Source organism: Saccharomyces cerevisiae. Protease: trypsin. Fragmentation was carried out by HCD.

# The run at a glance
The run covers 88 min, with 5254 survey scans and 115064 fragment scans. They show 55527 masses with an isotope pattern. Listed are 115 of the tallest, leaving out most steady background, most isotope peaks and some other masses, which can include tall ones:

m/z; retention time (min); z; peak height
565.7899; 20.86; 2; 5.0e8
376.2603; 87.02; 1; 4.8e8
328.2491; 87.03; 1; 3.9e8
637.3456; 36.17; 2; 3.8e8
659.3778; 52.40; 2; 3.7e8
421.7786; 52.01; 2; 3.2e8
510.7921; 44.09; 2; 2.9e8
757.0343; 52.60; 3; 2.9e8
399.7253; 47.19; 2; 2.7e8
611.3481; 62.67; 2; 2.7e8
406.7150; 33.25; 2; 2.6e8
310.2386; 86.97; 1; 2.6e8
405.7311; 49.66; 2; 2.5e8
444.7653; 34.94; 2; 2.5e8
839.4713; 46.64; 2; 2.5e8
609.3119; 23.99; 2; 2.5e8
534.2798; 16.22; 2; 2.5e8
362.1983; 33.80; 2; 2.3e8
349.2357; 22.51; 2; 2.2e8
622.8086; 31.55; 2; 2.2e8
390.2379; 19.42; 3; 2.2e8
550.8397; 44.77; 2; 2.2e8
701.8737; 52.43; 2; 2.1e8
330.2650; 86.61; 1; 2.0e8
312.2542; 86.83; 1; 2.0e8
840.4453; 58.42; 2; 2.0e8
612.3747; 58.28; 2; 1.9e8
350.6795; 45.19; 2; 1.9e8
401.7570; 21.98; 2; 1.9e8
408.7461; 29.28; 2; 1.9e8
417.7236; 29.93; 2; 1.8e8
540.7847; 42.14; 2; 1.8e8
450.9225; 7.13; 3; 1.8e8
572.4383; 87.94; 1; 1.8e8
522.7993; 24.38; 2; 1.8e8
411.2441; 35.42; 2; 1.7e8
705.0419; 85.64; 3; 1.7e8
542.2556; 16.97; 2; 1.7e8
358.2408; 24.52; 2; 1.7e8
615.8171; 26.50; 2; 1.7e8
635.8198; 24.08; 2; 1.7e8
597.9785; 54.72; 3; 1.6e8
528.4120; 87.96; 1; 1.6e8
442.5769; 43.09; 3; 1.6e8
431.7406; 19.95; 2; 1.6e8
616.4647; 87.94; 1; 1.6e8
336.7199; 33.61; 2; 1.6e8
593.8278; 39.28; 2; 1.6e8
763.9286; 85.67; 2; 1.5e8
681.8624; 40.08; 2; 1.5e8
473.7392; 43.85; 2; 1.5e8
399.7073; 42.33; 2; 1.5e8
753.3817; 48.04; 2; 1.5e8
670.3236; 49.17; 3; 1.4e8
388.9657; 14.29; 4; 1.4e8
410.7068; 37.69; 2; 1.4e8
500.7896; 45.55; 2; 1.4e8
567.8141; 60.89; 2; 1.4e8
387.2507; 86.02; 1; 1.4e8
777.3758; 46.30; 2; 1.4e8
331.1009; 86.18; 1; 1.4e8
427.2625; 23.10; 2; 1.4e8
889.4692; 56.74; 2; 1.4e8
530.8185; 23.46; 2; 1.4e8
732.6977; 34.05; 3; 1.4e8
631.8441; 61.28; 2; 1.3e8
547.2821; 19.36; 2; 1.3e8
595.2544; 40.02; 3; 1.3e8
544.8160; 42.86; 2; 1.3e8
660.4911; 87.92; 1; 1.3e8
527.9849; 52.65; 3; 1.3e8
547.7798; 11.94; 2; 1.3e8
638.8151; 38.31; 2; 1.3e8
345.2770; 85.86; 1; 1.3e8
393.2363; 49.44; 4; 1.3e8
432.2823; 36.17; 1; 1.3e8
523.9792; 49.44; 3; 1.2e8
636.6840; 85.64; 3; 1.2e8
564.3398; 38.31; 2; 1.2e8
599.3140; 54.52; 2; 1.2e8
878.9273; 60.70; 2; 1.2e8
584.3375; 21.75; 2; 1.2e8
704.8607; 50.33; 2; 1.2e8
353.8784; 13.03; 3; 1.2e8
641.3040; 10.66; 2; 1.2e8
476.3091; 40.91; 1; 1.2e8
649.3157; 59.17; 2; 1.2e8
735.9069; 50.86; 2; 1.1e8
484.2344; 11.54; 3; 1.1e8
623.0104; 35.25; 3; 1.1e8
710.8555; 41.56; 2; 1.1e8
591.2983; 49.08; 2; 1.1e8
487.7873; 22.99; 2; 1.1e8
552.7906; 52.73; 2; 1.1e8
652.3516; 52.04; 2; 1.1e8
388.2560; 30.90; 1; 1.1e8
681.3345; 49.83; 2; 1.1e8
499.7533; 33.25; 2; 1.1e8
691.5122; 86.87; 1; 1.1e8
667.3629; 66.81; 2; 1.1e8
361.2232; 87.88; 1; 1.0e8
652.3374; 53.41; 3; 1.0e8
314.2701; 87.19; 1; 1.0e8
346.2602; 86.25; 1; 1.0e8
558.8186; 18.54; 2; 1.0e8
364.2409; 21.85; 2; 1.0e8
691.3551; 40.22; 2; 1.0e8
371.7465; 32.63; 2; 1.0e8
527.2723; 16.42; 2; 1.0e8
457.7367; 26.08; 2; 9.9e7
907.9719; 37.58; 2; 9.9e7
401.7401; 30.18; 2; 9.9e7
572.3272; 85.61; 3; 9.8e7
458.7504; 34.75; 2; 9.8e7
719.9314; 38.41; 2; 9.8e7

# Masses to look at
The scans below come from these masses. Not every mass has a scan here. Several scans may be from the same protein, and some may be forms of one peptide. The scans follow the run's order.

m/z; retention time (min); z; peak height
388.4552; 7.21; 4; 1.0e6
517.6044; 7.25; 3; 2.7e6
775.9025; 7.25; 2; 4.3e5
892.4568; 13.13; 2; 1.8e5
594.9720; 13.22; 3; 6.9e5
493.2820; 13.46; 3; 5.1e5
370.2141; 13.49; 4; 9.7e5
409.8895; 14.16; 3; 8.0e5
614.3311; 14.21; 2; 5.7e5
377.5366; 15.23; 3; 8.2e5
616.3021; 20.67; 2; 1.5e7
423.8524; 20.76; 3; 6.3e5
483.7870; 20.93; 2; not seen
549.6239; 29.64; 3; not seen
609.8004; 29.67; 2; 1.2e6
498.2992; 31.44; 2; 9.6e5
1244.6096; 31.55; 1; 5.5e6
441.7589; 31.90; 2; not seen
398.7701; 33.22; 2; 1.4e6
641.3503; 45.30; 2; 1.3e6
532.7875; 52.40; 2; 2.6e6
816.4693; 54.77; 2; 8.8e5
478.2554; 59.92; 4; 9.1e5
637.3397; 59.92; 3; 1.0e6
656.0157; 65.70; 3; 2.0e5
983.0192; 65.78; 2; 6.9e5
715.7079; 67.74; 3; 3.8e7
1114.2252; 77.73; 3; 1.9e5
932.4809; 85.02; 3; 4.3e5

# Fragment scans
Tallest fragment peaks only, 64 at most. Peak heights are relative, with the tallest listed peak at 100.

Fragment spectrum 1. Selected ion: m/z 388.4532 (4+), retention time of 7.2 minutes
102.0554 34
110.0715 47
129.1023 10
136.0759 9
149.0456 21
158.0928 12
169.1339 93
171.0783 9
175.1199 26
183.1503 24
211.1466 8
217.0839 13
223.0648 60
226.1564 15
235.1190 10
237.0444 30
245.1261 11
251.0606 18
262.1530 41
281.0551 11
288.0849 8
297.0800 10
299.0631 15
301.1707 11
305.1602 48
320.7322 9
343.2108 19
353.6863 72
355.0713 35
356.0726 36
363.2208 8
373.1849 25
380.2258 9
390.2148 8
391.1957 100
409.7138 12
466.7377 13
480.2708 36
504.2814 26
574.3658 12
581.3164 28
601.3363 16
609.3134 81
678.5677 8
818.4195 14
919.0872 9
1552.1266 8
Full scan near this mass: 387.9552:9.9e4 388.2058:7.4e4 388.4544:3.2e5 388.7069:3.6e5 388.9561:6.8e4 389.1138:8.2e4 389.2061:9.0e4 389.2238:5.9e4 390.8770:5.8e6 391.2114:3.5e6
Plausible peptides:
1. KPHVASESNPIESR: 99%
Protein: Heme A synthase COX15 (COX15, P40086)
Fragment matches:
* 391.1957 = y3
* 110.0715 = Imm-H
* 262.1530 = y2
* 102.0554 = Imm-E
* 175.1199 = y1
* 504.2814 = y4
* 373.1849 = y3-H2O
* 601.3363 = y5
* 226.1564 = b2
* 818.4195 = b8-H2O
* 466.7377 = b9-H2O^2
* 409.7138 = b8-H2O^2
* 158.0928 = y1-NH3
* 301.1707 = y5^2
* 245.1261 = y2-NH3
* 363.2208 = b3

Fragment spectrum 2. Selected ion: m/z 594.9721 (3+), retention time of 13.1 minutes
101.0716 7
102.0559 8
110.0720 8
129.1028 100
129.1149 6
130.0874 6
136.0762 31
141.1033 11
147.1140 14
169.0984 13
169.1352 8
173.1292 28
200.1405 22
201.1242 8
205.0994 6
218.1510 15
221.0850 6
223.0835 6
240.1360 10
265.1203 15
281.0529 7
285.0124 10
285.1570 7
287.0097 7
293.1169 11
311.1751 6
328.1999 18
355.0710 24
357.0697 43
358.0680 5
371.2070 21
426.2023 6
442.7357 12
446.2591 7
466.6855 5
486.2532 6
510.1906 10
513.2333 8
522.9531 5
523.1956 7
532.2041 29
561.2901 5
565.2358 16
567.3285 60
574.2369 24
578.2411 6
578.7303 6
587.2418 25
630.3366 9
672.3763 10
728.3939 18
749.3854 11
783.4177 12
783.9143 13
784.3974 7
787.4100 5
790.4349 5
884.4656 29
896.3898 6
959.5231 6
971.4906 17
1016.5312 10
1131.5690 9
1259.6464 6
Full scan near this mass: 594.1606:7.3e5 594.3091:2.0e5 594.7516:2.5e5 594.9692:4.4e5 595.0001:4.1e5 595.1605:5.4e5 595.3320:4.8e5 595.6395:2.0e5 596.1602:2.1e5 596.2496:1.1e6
Plausible peptides:
1. TVPAAADSVSPDSQRPGK: 90%
Protein: Iron-sulfur assembly protein 1 (ISA1, Q07821)
Fragment matches:
* 129.1028 = y1-H2O
* 884.4656 = y8
* 173.1292 = a2
* 971.4906 = y9
* 147.1140 = y1
* 442.7357 = y8^2
* 672.3763 = y6
* 201.1242 = b2
* 101.0716 = Imm-Q
* 130.0874 = y1-NH3
* 486.2532 = y9^2
* 129.1149 = Imm-R
* 787.4100 = y7
* 561.2901 = y17^3

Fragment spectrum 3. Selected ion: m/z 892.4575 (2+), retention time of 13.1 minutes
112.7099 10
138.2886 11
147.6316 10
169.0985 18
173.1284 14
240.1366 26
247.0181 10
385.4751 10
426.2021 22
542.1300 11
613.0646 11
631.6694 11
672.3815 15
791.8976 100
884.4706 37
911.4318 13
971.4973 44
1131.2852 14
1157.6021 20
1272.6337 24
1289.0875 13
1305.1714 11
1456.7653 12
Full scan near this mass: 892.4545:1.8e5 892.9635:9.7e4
Plausible peptides:
1. TVPAAADSVSPDSQRPGK selected as M+1: 90%
Protein: Iron-sulfur assembly protein 1 (ISA1, Q07821)
Fragment matches:
* 791.8976 = y16^2
* 971.4973 = y9
* 884.4706 = y8
* 240.1366 = int. PAA
* 1272.6337 = y12
* 426.2021 = int. PAAAD
* 1157.6021 = y11
* 169.0985 = int. PA
* 672.3815 = y6
* 173.1284 = a2

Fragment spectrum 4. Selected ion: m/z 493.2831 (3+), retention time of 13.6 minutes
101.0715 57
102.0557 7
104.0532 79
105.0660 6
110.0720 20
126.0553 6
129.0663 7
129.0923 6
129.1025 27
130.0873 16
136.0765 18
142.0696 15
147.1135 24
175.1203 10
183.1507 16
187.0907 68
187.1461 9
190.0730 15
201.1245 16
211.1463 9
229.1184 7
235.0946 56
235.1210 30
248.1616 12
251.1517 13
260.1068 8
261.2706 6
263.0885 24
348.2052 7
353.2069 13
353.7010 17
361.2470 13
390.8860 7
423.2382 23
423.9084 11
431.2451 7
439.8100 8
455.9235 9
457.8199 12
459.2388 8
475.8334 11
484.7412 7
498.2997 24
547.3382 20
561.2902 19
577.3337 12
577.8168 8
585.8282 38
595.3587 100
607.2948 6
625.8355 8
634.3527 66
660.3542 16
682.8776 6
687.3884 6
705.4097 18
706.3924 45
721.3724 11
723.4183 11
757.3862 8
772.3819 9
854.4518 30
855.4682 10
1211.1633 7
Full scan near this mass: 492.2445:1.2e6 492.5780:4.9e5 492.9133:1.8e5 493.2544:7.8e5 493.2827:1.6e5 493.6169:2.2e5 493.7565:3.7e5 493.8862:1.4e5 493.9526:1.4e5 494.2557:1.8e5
Plausible peptides:
1. IPPPTGRPDKPFR: 90%
Protein: Translation factor GUF1, mitochondrial (GUF1, P46943)
Fragment matches:
* 634.3527 = y11^2
* 585.8282 = y10^2
* 423.2382 = y11^3
* 547.3382 = y4
* 183.1507 = a2
* 175.1203 = y1
* 211.1463 = b2
* 625.8355 = y11-NH3^2
* 390.8860 = y10^3
* 682.8776 = y12^2

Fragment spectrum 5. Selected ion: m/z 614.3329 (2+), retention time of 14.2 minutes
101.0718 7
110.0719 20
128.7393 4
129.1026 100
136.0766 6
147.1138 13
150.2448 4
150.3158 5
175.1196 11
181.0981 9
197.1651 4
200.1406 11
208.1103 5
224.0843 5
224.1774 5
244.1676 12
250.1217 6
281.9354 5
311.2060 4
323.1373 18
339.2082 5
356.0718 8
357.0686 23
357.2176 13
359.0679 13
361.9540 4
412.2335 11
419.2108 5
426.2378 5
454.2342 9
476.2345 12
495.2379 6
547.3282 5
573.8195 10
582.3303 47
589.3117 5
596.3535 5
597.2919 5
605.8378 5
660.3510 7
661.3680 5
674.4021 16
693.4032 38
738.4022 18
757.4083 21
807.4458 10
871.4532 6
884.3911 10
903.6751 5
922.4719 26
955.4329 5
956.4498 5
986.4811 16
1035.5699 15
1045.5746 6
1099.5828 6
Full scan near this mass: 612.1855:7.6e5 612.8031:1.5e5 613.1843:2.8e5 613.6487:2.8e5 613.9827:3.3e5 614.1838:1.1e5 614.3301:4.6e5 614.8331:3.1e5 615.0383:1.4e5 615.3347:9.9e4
Plausible peptides:
1. KLDNPAIGPM[+15.9949]R: 99%
Protein: Heme A synthase COX15 (COX15, P40086)
Fragment matches:
* 757.4083 = y7
* 986.4811 = y9
* 1035.5699 = y10-CH4SO
* 357.2176 = b3
* 476.2345 = y4
* 412.2335 = y4-CH4SO
* 175.1196 = y1
* 454.2342 = b4-NH3
* 660.3510 = y6
* 1099.5828 = y10
* 871.4532 = y8
* 596.3535 = y6-CH4SO
* 224.1774 = b2-H2O
* 419.2108 = y3
* 339.2082 = b3-H2O
* 589.3117 = y5

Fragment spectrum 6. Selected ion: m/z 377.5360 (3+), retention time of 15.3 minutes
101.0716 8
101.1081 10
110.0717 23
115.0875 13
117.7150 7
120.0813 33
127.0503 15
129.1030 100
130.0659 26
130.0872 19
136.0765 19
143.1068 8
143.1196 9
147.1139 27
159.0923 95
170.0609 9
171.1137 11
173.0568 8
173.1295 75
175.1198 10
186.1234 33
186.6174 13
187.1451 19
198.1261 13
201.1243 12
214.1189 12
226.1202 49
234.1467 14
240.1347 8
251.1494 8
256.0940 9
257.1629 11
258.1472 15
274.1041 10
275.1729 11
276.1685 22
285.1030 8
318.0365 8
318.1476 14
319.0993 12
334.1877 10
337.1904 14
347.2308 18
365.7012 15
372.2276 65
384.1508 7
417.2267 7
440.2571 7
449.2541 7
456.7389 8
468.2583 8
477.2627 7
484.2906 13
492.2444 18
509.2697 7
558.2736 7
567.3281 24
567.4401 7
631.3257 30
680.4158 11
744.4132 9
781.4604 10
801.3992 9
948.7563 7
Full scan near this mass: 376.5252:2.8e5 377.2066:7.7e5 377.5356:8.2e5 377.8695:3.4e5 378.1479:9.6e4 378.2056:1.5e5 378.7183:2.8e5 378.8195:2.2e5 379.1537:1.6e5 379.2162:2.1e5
Plausible peptides:
1. IGDTIM[+15.9949]HLSK: 99%
Protein: Translation factor GUF1, mitochondrial (GUF1, P46943)
Fragment matches:
* 129.1030 = y1-H2O
* 631.3257 = y5
* 147.1139 = y1
* 567.3281 = y5-CH4SO
* 110.0717 = Imm-H
* 130.0872 = y1-NH3
* 347.2308 = y3
* 258.1472 = a3
* 234.1467 = y2
* 484.2906 = y4
* 171.1137 = b2
* 680.4158 = y6-CH4SO
* 781.4604 = y7-CH4SO
* 101.1081 = Imm-K
* 744.4132 = y6
* 143.1196 = a2

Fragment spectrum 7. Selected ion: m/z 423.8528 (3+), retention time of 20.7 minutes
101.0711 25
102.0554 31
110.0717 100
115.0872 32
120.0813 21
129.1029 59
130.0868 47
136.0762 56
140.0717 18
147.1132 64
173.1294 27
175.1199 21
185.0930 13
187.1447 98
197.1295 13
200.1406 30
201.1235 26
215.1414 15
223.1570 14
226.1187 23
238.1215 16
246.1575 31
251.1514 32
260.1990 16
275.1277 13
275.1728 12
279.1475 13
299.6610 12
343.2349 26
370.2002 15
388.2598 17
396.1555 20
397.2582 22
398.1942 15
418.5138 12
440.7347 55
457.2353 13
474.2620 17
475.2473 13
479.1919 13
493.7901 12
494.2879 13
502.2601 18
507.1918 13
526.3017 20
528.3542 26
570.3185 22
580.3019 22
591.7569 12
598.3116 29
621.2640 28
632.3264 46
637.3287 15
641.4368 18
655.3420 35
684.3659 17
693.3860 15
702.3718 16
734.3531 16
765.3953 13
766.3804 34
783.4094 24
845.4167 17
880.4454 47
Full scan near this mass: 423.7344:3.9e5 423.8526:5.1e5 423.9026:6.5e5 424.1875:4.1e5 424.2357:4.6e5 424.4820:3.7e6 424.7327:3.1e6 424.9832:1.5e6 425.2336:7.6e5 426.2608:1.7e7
Plausible peptides:
1. SGLDQEQLDAR with a calcium ion in place of two protons (+37.947 Da); the site is not settled: 35%
Protein: Heme A synthase COX15 (COX15, P40086), if the peptide is right
Fragment matches:
* 246.1575 = y2
* 101.0711 = Imm-Q
* 175.1199 = y1
* 474.2620 = y4
* 457.2353 = y4-NH3
* 591.7569 = y10^2

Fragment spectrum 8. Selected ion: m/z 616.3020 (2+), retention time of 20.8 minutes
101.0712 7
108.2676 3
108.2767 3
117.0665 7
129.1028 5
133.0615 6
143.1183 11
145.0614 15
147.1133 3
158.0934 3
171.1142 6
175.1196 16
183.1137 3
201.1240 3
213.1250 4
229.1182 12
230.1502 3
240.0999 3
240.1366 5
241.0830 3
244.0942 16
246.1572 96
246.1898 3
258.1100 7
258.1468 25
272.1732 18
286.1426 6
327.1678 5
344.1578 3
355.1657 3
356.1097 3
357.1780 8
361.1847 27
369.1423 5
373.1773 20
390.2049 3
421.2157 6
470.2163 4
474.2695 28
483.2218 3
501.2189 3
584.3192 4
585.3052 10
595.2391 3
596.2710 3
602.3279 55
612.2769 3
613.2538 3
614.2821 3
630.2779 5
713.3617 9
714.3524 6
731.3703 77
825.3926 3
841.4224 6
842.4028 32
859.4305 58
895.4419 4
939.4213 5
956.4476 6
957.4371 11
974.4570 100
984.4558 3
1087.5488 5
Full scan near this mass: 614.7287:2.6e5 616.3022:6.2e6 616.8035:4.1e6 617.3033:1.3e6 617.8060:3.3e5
Plausible peptides:
1. SGLDQEQLDAR: 99%
Protein: Heme A synthase COX15 (COX15, P40086)
Fragment matches:
* 974.4570 = y8
* 246.1572 = y2
* 731.3703 = y6
* 859.4305 = y7
* 602.3279 = y5
* 842.4028 = y7-NH3
* 474.2695 = y4
* 361.1847 = y3
* 258.1468 = b3
* 373.1773 = b4
* 244.0942 = int. DQ
* 175.1196 = y1
* 145.0614 = b2
* 229.1182 = int. LD
* 957.4371 = y8-NH3
* 143.1183 = int. GL-CO
* 585.3052 = y5-NH3
* 713.3617 = y6-H2O
* 357.1780 = int. LDQ
* 117.0665 = a2
* 258.1100 = int. QE
* 101.0712 = Imm-Q
* 286.1426 = int. GLD
* 841.4224 = y7-H2O
* 171.1142 = int. GL
* 421.2157 = y7-H2O^2
* 956.4476 = y8-H2O
* 1087.5488 = y9
* 630.2779 = b6
* 240.1366 = b3-H2O
* 584.3192 = y5-H2O
* 355.1657 = b4-H2O
* 240.0999 = int. QE-H2O
* 613.2538 = b6-NH3
* 201.1240 = int. LD-CO
* 344.1578 = y3-NH3
* 230.1502 = a3
* 158.0934 = y1-NH3
* 483.2218 = b5-H2O

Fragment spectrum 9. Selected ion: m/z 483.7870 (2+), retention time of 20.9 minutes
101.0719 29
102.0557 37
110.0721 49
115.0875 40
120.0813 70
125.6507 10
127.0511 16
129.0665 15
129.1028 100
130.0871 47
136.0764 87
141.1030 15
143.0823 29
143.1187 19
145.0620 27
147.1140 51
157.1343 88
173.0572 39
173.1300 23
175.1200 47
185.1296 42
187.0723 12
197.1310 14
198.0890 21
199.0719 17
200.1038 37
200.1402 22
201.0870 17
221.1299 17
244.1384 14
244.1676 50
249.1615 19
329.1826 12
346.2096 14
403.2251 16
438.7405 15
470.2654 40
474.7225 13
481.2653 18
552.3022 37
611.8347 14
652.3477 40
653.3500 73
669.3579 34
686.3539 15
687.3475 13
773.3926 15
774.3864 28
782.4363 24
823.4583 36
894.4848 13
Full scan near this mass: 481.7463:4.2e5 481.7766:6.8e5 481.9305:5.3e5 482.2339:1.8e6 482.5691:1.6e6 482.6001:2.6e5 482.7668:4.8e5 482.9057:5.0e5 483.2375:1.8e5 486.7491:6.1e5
Plausible peptides:
1. ALLAQPEPK: 98%
Protein: Iron-sulfur assembly protein 1 (ISA1, Q07821)
Fragment matches:
* 129.1028 = y1-H2O
* 157.1343 = a2
* 147.1140 = y1
* 244.1676 = y2
* 130.0871 = y1-NH3
* 185.1296 = b2
* 470.2654 = y4
* 102.0557 = Imm-E
* 669.3579 = y6
* 101.0719 = Imm-Q

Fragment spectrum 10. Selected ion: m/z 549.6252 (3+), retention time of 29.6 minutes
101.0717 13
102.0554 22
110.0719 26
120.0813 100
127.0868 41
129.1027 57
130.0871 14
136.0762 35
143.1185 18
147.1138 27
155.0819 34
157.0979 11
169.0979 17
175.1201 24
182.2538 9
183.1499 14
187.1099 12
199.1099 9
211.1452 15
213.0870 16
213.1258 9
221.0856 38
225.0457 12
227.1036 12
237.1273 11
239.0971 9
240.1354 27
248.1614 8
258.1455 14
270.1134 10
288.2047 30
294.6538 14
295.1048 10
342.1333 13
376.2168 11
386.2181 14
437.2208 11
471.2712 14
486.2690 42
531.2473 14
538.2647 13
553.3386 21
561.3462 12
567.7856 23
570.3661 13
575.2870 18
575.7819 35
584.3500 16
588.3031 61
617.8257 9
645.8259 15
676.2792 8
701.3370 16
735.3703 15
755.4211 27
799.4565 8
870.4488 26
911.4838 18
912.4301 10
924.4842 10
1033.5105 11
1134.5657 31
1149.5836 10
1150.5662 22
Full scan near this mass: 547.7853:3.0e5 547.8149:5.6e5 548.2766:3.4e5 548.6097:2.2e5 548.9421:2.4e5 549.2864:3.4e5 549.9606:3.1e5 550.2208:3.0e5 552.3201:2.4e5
Plausible peptides:
1. KLITNPDEFPDGATK selected as M+1: 90%
Protein: Translation factor GUF1, mitochondrial (GUF1, P46943)
Fragment matches:
* 120.0813 = Imm-F
* 588.3031 = y6
* 129.1027 = y1-H2O
* 147.1138 = y1
* 102.0554 = Imm-E
* 553.3386 = b5-NH3
* 911.4838 = b8
* 735.3703 = y7
* 130.0871 = y1-NH3
* 294.6538 = y6^2
* 570.3661 = b5
* 342.1333 = int. PDE
* 376.2168 = y4
* 248.1614 = y2

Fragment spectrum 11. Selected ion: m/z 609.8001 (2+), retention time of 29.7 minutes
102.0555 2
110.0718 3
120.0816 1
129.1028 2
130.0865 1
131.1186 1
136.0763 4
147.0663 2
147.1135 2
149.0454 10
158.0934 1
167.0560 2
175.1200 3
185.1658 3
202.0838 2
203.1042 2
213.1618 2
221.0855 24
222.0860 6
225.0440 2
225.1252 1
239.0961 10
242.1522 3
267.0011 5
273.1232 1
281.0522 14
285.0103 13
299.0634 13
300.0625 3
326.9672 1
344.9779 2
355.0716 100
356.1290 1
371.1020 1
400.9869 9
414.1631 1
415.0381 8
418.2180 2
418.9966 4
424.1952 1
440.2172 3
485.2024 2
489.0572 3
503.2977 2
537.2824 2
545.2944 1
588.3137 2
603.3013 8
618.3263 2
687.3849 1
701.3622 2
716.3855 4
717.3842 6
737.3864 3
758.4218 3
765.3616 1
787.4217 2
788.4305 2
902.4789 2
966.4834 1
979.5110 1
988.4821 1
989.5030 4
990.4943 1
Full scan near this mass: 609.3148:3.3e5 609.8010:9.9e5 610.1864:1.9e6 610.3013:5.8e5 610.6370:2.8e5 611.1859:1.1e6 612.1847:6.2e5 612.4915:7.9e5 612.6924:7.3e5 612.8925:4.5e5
Plausible peptides:
1. ETSNALGQGWR: 90%
Protein: Translation factor GUF1, mitochondrial (GUF1, P46943)
Fragment matches:
* 603.3013 = y5
* 716.3855 = y6
* 175.1200 = y1
* 787.4217 = y7
* 485.2024 = b5-H2O
* 203.1042 = a2
* 418.2180 = y3
* 102.0555 = a1
* 414.1631 = b4-H2O
* 158.0934 = y1-NH3
* 988.4821 = y9

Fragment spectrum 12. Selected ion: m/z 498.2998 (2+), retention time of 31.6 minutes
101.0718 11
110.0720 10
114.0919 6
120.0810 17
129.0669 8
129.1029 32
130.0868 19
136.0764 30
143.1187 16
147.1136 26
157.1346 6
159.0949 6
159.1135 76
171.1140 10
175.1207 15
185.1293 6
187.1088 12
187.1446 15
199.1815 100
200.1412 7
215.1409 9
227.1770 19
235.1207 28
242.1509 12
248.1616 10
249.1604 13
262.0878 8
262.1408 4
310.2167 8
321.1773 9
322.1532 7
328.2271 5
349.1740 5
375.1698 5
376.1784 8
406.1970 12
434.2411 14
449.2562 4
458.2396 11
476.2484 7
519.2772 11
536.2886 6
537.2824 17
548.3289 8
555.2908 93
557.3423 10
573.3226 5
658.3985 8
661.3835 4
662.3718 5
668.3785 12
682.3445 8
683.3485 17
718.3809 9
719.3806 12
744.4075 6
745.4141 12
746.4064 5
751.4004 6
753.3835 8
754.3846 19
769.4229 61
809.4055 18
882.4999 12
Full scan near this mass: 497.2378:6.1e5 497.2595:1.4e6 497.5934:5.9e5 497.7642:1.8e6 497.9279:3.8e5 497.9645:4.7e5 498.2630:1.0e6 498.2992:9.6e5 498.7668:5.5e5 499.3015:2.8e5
Plausible peptides:
1. IITLPHSSK: 99%
Protein: Heme A synthase COX15 (COX15, P40086)
Fragment matches:
* 199.1815 = a2
* 555.2908 = y5
* 769.4229 = y7
* 129.1029 = y1-H2O
* 235.1207 = int. PH
* 147.1136 = y1
* 130.0868 = y1-NH3
* 227.1770 = b2
* 537.2824 = y5-H2O
* 187.1446 = int. IT-CO
* 882.4999 = y8
* 668.3785 = y6
* 458.2396 = y4
* 110.0720 = Imm-H
* 215.1409 = int. IT
* 321.1773 = y3
* 310.2167 = b3-H2O
* 322.1532 = int. PHS
* 328.2271 = b3
* 449.2562 = int. TLPH

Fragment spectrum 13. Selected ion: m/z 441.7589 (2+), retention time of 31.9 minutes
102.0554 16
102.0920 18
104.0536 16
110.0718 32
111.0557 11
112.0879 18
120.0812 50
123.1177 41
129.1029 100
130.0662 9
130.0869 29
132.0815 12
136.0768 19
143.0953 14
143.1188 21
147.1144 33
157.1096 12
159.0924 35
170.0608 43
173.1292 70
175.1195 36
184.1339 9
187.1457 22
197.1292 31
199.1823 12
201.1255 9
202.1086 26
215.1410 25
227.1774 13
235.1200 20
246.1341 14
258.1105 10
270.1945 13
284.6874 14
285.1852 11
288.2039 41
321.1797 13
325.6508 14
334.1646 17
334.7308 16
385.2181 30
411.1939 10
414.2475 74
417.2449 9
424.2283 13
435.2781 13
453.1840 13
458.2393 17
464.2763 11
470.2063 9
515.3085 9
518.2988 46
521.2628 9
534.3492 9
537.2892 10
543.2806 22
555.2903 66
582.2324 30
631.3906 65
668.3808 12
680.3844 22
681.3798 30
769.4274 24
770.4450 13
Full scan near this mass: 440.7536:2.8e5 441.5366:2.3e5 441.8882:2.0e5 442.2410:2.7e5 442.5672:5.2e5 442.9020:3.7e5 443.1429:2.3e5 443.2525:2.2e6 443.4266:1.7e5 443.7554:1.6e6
Relative to scan 12, the neutral mass is about 113.08 Da lighter. Shared peaks include that scan's y1, y3, y4, y5, y6 and y7. Shifted by that mass: scan 12's b3 to 215.1410 (b2 here).
Plausible peptides:
1. ITLPHSSK: 99%
Protein: Heme A synthase COX15 (COX15, P40086)
Fragment matches:
* 129.1029 = y1-H2O
* 555.2903 = y5
* 147.1144 = y1
* 110.0718 = Imm-H
* 197.1292 = b2-H2O
* 385.2181 = y7^2
* 130.0869 = y1-NH3
* 215.1410 = b2
* 769.4274 = y7
* 187.1457 = a2
* 458.2393 = y4
* 321.1797 = y3
* 668.3808 = y6
* 537.2892 = y5-H2O

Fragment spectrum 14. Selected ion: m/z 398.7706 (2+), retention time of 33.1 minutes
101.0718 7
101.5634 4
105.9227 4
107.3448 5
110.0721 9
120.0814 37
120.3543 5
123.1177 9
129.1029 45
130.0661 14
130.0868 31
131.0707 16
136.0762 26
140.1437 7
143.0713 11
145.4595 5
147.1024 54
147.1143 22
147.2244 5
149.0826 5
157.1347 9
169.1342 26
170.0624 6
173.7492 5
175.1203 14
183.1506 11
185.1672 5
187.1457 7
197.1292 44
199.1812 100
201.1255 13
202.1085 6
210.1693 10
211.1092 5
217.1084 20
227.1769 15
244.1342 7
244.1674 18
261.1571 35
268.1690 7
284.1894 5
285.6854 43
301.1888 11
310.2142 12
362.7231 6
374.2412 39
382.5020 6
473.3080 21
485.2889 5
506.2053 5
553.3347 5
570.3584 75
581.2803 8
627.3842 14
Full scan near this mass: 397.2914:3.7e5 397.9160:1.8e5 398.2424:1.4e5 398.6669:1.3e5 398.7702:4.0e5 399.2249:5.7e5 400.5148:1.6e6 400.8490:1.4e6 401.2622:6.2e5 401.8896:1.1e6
Plausible peptides:
1. LIPVINK: 99%
Protein: Translation factor GUF1, mitochondrial (GUF1, P46943)
Fragment matches:
* 199.1812 = a2
* 570.3584 = y5
* 129.1029 = y1-H2O
* 197.1292 = int. PV
* 285.6854 = y5^2
* 374.2412 = y3
* 261.1571 = y2
* 130.0868 = y1-NH3
* 169.1342 = int. PV-CO
* 147.1143 = y1
* 473.3080 = y4
* 227.1769 = b2
* 310.2142 = int. IPV
* 553.3347 = y5-NH3

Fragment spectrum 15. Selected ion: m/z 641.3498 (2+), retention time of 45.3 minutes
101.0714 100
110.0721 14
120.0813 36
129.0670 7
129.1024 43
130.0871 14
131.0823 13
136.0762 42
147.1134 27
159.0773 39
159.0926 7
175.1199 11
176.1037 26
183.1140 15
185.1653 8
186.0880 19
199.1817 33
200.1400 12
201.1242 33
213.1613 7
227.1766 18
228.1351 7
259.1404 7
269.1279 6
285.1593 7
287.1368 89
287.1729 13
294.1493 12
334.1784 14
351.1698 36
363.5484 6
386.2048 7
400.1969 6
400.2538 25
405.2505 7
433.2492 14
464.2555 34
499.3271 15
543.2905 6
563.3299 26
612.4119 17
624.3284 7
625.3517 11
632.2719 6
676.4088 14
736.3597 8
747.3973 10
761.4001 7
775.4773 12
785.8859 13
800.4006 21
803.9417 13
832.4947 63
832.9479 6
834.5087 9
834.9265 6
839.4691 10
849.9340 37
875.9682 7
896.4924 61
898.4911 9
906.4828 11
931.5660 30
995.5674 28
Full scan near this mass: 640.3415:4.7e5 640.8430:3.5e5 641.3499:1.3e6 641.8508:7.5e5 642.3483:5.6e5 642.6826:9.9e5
Plausible peptides:
1. TGQVGYLVLGM[+15.9949]K: 99%
Protein: Translation factor GUF1, mitochondrial (GUF1, P46943)
Fragment matches:
* 101.0714 = Imm-Q
* 287.1368 = b3
* 832.4947 = y8-CH4SO
* 896.4924 = y8
* 129.1024 = y1-H2O
* 136.0762 = Imm-Y
* 159.0773 = b2
* 351.1698 = y3
* 464.2555 = y4
* 931.5660 = y9-CH4SO
* 995.5674 = y9
* 147.1134 = y1
* 563.3299 = y5
* 400.2538 = y4-CH4SO
* 612.4119 = y6-CH4SO
* 499.3271 = y5-CH4SO
* 676.4088 = y6
* 334.1784 = int. GYL
* 130.0871 = y1-NH3
* 433.2492 = int. VGYL
* 287.1729 = y3-CH4SO
* 131.0823 = a2
* 775.4773 = y7-CH4SO
* 294.1493 = y2
* 839.4691 = y7
* 285.1593 = int. GQV
* 386.2048 = b4
* 259.1404 = a3
* 269.1279 = b3-H2O

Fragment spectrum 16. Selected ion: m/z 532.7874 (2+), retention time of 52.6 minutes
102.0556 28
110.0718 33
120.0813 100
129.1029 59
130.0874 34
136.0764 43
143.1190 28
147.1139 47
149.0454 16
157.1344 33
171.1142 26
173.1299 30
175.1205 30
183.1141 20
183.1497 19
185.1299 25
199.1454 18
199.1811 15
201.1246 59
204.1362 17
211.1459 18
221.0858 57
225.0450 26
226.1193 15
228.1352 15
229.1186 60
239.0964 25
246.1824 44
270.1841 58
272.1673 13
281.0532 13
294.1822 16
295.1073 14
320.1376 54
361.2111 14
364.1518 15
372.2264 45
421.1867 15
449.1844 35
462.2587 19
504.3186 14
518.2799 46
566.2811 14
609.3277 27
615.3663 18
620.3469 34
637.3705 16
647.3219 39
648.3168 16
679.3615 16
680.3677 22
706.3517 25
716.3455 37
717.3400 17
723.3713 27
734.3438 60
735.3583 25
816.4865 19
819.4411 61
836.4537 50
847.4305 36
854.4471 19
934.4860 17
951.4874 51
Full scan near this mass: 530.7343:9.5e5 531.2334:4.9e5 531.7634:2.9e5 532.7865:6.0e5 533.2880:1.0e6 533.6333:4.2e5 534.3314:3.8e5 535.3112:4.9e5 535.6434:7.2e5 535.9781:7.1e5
Plausible peptides:
1. IDLNFTDVK: 99%
Protein: Translation factor GUF1, mitochondrial (GUF1, P46943)
Fragment matches:
* 120.0813 = Imm-F
* 229.1186 = b2
* 201.1246 = a2
* 129.1029 = y1-H2O
* 951.4874 = y8
* 836.4537 = y7
* 147.1139 = y1
* 246.1824 = y2
* 130.0874 = y1-NH3
* 723.3713 = y6
* 609.3277 = y5
* 706.3517 = y6-NH3
* 462.2587 = y4
* 364.1518 = int. FTD
* 361.2111 = y3

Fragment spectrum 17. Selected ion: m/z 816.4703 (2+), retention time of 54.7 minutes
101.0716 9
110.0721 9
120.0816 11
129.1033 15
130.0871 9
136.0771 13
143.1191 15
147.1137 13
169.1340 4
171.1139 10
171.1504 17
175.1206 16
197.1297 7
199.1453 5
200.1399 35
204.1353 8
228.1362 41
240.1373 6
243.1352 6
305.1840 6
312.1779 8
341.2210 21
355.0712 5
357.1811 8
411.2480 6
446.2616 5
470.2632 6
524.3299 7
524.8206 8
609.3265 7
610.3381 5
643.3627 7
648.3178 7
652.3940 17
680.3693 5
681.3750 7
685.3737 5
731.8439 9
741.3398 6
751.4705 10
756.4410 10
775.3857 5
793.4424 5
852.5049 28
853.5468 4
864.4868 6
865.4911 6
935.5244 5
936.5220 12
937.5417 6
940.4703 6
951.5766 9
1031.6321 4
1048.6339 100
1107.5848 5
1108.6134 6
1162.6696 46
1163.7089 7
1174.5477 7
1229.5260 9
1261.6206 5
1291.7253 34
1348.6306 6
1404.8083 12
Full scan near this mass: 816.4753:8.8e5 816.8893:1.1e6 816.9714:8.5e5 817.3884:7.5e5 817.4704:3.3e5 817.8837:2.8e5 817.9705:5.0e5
Plausible peptides:
1. NLLENPVTVQLVHR: 99%
Protein: Heme A synthase COX15 (COX15, P40086)
Fragment matches:
* 1048.6339 = y9
* 1162.6696 = y10
* 228.1362 = b2
* 200.1399 = a2
* 1291.7253 = y11
* 852.5049 = y7
* 341.2210 = b3
* 652.3940 = y5
* 175.1206 = y1
* 1404.8083 = y12
* 751.4705 = y6
* 951.5766 = y8
* 101.0716 = Imm-Q
* 110.0721 = Imm-H
* 357.1811 = int. LEN
* 312.1779 = y2
* 524.8206 = y9^2
* 197.1297 = int. PV
* 681.3750 = b6
* 524.3299 = y4
* 243.1352 = int. LE
* 411.2480 = y3
* 470.2632 = b4
* 1108.6134 = b10
* 169.1340 = int. PV-CO

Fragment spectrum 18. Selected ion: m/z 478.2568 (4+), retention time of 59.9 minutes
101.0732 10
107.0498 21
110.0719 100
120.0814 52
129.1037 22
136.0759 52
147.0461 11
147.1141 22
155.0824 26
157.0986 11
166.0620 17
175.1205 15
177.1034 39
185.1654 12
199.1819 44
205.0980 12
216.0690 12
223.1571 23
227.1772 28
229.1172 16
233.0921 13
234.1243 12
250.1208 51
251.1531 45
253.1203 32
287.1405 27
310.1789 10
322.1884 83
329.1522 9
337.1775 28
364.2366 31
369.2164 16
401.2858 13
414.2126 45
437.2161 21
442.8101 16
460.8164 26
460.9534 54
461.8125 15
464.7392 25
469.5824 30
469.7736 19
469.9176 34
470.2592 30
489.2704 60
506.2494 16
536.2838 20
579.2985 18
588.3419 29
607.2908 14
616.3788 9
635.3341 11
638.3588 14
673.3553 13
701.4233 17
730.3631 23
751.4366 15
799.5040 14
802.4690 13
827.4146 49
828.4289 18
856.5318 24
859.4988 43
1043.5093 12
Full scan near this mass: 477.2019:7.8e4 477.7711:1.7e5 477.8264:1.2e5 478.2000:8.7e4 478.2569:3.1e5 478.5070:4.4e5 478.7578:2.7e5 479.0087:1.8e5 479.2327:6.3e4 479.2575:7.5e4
Plausible peptides:
1. NYLLHLIDTPGHVDFR: 99%
Protein: Translation factor GUF1, mitochondrial (GUF1, P46943)
Fragment matches:
* 110.0719 = Imm-H
* 322.1884 = y2
* 136.0759 = Imm-Y
* 120.0814 = Imm-F
* 250.1208 = a2
* 827.4146 = y7
* 414.2126 = y7^2
* 469.9176 = y12^3 iso1
* 364.2366 = int. LLH
* 469.5824 = y12^3
* 337.1775 = y5^2
* 464.7392 = y8^2
* 730.3631 = y6
* 437.2161 = y3
* 536.2838 = y4
* 579.2985 = b15^3
* 175.1205 = y1
* 1043.5093 = y9
* 635.3341 = y11^2

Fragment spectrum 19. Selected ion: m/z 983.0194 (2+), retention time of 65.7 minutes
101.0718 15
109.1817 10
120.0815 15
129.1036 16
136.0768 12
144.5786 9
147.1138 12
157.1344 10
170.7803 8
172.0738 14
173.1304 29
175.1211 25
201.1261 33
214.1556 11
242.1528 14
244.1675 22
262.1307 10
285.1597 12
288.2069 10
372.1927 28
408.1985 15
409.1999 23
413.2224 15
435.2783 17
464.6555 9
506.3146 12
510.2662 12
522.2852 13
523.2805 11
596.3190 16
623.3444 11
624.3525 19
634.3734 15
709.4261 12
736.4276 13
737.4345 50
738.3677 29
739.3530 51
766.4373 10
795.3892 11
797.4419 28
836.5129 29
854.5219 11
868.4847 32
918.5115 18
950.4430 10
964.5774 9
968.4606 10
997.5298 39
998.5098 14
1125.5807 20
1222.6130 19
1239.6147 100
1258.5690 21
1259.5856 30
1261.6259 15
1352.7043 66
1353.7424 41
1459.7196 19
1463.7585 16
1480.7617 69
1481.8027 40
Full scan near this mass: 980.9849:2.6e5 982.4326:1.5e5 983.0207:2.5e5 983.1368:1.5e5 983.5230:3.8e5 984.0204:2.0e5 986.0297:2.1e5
Plausible peptides:
1. TVGNIQINQEAYQAFLR: 99%
Protein: Translation factor GUF1, mitochondrial (GUF1, P46943)
Fragment matches:
* 1239.6147 = y10
* 1480.7617 = y12
* 1352.7043 = y11
* 997.5298 = y8
* 201.1261 = b2
* 868.4847 = y7
* 173.1304 = a2
* 797.4419 = y6
* 372.1927 = b4
* 175.1211 = y1
* 1125.5807 = y9
* 1222.6130 = y10-NH3
* 1459.7196 = b13
* 435.2783 = y3
* 1463.7585 = y12-NH3
* 596.3190 = b6-NH3
* 101.0718 = Imm-Q
* 634.3734 = y5
* 413.2224 = int. GNIQ
* 120.0815 = Imm-F
* 242.1528 = int. IQ
* 172.0738 = int. GN
* 136.0768 = Imm-Y
* 285.1597 = int. GNI
* 506.3146 = y4
* 214.1556 = int. IQ-CO
* 288.2069 = y2

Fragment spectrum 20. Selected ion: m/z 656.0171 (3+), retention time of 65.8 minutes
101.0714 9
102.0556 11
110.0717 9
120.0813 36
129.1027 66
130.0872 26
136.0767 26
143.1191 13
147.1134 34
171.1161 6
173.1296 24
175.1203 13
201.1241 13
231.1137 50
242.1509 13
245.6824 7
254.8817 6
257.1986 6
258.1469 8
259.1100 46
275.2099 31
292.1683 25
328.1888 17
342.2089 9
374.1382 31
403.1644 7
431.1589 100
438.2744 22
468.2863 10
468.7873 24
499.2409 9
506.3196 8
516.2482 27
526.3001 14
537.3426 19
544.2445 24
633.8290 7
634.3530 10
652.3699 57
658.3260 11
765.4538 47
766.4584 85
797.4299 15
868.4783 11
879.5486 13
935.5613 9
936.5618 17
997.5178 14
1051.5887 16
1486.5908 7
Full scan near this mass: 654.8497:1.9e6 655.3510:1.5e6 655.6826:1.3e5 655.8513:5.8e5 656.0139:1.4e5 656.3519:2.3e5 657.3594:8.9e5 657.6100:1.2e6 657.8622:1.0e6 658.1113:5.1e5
Plausible peptides:
1. TVGNIQINQEAYQAFLR selected as M+1: 90%
Protein: Translation factor GUF1, mitochondrial (GUF1, P46943)
Fragment matches:
* 120.0813 = Imm-F
* 136.0767 = Imm-Y
* 173.1296 = a2
* 797.4299 = y6
* 997.5178 = y8
* 201.1241 = b2
* 175.1203 = y1
* 868.4783 = y7
* 102.0556 = Imm-E
* 101.0714 = Imm-Q
* 506.3196 = y4
* 258.1469 = b3

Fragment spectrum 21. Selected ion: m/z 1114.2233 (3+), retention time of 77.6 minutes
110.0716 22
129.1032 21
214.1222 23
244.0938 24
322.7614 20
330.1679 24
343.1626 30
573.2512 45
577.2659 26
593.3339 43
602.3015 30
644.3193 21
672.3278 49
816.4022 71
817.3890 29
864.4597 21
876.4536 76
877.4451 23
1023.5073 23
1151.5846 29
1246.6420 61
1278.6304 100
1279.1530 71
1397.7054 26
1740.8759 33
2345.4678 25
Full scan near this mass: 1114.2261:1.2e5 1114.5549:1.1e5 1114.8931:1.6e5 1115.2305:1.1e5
Plausible peptides:
1. VNETEVLPGFEEQKPM[+15.9949]VFVGAFPADGIEFK: 90%
Protein: Translation factor GUF1, mitochondrial (GUF1, P46943)
Fragment matches:
* 1278.6304 = y23^2
* 876.4536 = y8
* 1246.6420 = y23-CH4SO^2
* 672.3278 = b6
* 573.2512 = b5
* 593.3339 = y5
* 1740.8759 = y16
* 343.1626 = b3
* 1151.5846 = y11
* 1397.7054 = y13
* 330.1679 = int. TEV
* 244.0938 = int. NE
* 214.1222 = b2
* 1023.5073 = y9
* 864.4597 = b8-H2O
* 129.1032 = y1-H2O

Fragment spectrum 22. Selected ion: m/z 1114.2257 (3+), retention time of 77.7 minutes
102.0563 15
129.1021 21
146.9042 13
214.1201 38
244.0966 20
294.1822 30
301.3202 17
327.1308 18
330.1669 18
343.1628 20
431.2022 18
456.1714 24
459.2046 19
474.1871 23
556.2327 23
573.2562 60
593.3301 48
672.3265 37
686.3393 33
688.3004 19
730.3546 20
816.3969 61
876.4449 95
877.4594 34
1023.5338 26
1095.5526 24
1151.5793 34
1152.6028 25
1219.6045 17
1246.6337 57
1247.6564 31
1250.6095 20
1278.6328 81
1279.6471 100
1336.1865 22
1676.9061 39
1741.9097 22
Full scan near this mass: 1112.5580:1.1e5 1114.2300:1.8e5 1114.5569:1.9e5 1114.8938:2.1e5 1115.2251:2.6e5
The same precursor as scan 21 and at about the same time. Recurring here: scan 21's b2, b3, b5, b6, y5, y8, y11 and y23^2.
Plausible peptides:
1. VNETEVLPGFEEQKPM[+15.9949]VFVGAFPADGIEFK: 90%
Protein: Translation factor GUF1, mitochondrial (GUF1, P46943)
Fragment matches:
* 876.4449 = y8
* 1278.6328 = y23^2
* 573.2562 = b5
* 1246.6337 = y23-CH4SO^2
* 593.3301 = y5
* 214.1201 = b2
* 672.3265 = b6
* 1151.5793 = y11
* 294.1822 = y2
* 1023.5338 = y9
* 1095.5526 = b19^2
* 474.1871 = int. NETE
* 556.2327 = b5-NH3
* 129.1021 = y1-H2O
* 343.1628 = b3
* 688.3004 = int. PGFEEQ
* 330.1669 = int. TEV
* 102.0563 = Imm-E

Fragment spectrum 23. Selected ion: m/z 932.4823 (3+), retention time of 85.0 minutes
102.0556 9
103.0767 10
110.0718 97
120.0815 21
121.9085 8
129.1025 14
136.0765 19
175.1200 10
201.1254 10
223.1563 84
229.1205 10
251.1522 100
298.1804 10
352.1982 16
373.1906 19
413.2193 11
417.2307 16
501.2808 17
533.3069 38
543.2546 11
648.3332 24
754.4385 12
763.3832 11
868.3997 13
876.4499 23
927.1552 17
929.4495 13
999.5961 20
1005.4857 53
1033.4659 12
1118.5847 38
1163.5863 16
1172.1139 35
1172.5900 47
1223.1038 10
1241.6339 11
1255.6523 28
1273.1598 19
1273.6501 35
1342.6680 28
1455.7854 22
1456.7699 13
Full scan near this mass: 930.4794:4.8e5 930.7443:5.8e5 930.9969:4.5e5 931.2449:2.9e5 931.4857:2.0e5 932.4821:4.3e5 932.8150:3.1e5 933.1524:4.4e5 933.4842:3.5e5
Plausible peptides:
1. HLTTPFQLSSEVLSHIEIDDSTGLR: 99%
Protein: Glucokinase-1 (GLK1, P17709)
Fragment matches:
* 251.1522 = b2
* 110.0718 = Imm-H
* 223.1563 = a2
* 1005.4857 = y9
* 1118.5847 = y10
* 533.3069 = y5
* 1172.1139 = y21^2
* 1342.6680 = y12
* 1255.6523 = y11
* 648.3332 = y6
* 876.4499 = y8
* 120.0815 = Imm-F
* 1273.1598 = y23^2
* 373.1906 = int. PFQ
* 352.1982 = b3
* 1163.5863 = y21-NH3^2
* 929.4495 = y17^2
* 413.2193 = b7^2
* 1241.6339 = b11
* 175.1200 = y1
* 201.1254 = int. LS
* 229.1205 = int. EV
* 102.0556 = Imm-E

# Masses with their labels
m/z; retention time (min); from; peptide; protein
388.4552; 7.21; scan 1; KPHVASESNPIESR; COX15
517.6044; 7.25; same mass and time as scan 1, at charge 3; KPHVASESNPIESR; COX15
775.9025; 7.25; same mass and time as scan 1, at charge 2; KPHVASESNPIESR; COX15
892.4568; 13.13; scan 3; TVPAAADSVSPDSQRPGK selected as M+1; ISA1
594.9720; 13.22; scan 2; TVPAAADSVSPDSQRPGK; ISA1
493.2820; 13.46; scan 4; IPPPTGRPDKPFR; GUF1
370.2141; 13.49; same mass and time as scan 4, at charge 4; IPPPTGRPDKPFR; GUF1
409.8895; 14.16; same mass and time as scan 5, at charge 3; KLDNPAIGPM[+15.9949]R; COX15
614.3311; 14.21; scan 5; KLDNPAIGPM[+15.9949]R; COX15
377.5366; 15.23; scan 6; IGDTIM[+15.9949]HLSK; GUF1
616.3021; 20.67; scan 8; SGLDQEQLDAR; COX15
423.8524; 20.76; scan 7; SGLDQEQLDAR and a calcium ion in place of two protons (+37.947 Da), position not fixed by the fragments (only a guess); COX15, if the peptide is right
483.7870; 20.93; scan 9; ALLAQPEPK; ISA1
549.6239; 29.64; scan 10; KLITNPDEFPDGATK selected as M+1; GUF1
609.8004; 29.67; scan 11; ETSNALGQGWR; GUF1
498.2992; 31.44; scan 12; IITLPHSSK; COX15
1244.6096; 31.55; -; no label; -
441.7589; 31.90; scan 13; ITLPHSSK; COX15
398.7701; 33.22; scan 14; LIPVINK; GUF1
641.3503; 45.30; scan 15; TGQVGYLVLGM[+15.9949]K; GUF1
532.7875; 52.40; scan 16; IDLNFTDVK; GUF1
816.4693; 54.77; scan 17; NLLENPVTVQLVHR; COX15
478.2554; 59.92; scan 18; NYLLHLIDTPGHVDFR; GUF1
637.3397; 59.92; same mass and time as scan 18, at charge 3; NYLLHLIDTPGHVDFR; GUF1
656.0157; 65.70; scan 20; TVGNIQINQEAYQAFLR selected as M+1; GUF1
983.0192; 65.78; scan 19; TVGNIQINQEAYQAFLR; GUF1
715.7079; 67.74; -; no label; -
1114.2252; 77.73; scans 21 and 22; VNETEVLPGFEEQKPM[+15.9949]VFVGAFPADGIEFK; GUF1
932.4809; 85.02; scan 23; HLTTPFQLSSEVLSHIEIDDSTGLR; GLK1

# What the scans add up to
- Scans 1, 5, 8, 12, 13 and 17: 6 peptides of Heme A synthase COX15 (COX15, P40086). These scans cover residues 66-79, 221-231, 282-292, 356-369 and 460-468 of its 486 residues. Scan 7 may belong here too.
- Scans 2, 3 and 9: 2 peptides of Iron-sulfur assembly protein 1 (ISA1, Q07821). These scans cover residues 50-67 and 159-167 of its 250 residues.
- Scans 4, 6, 10, 11, 14, 15, 16, 18, 19, 20, 21 and 22: 10 peptides of Translation factor GUF1, mitochondrial (GUF1, P46943). These scans cover residues 113-128, 169-184, 224-236, 296-307, 314-353, 374-384, 427-441 and 628-644 of its 645 residues.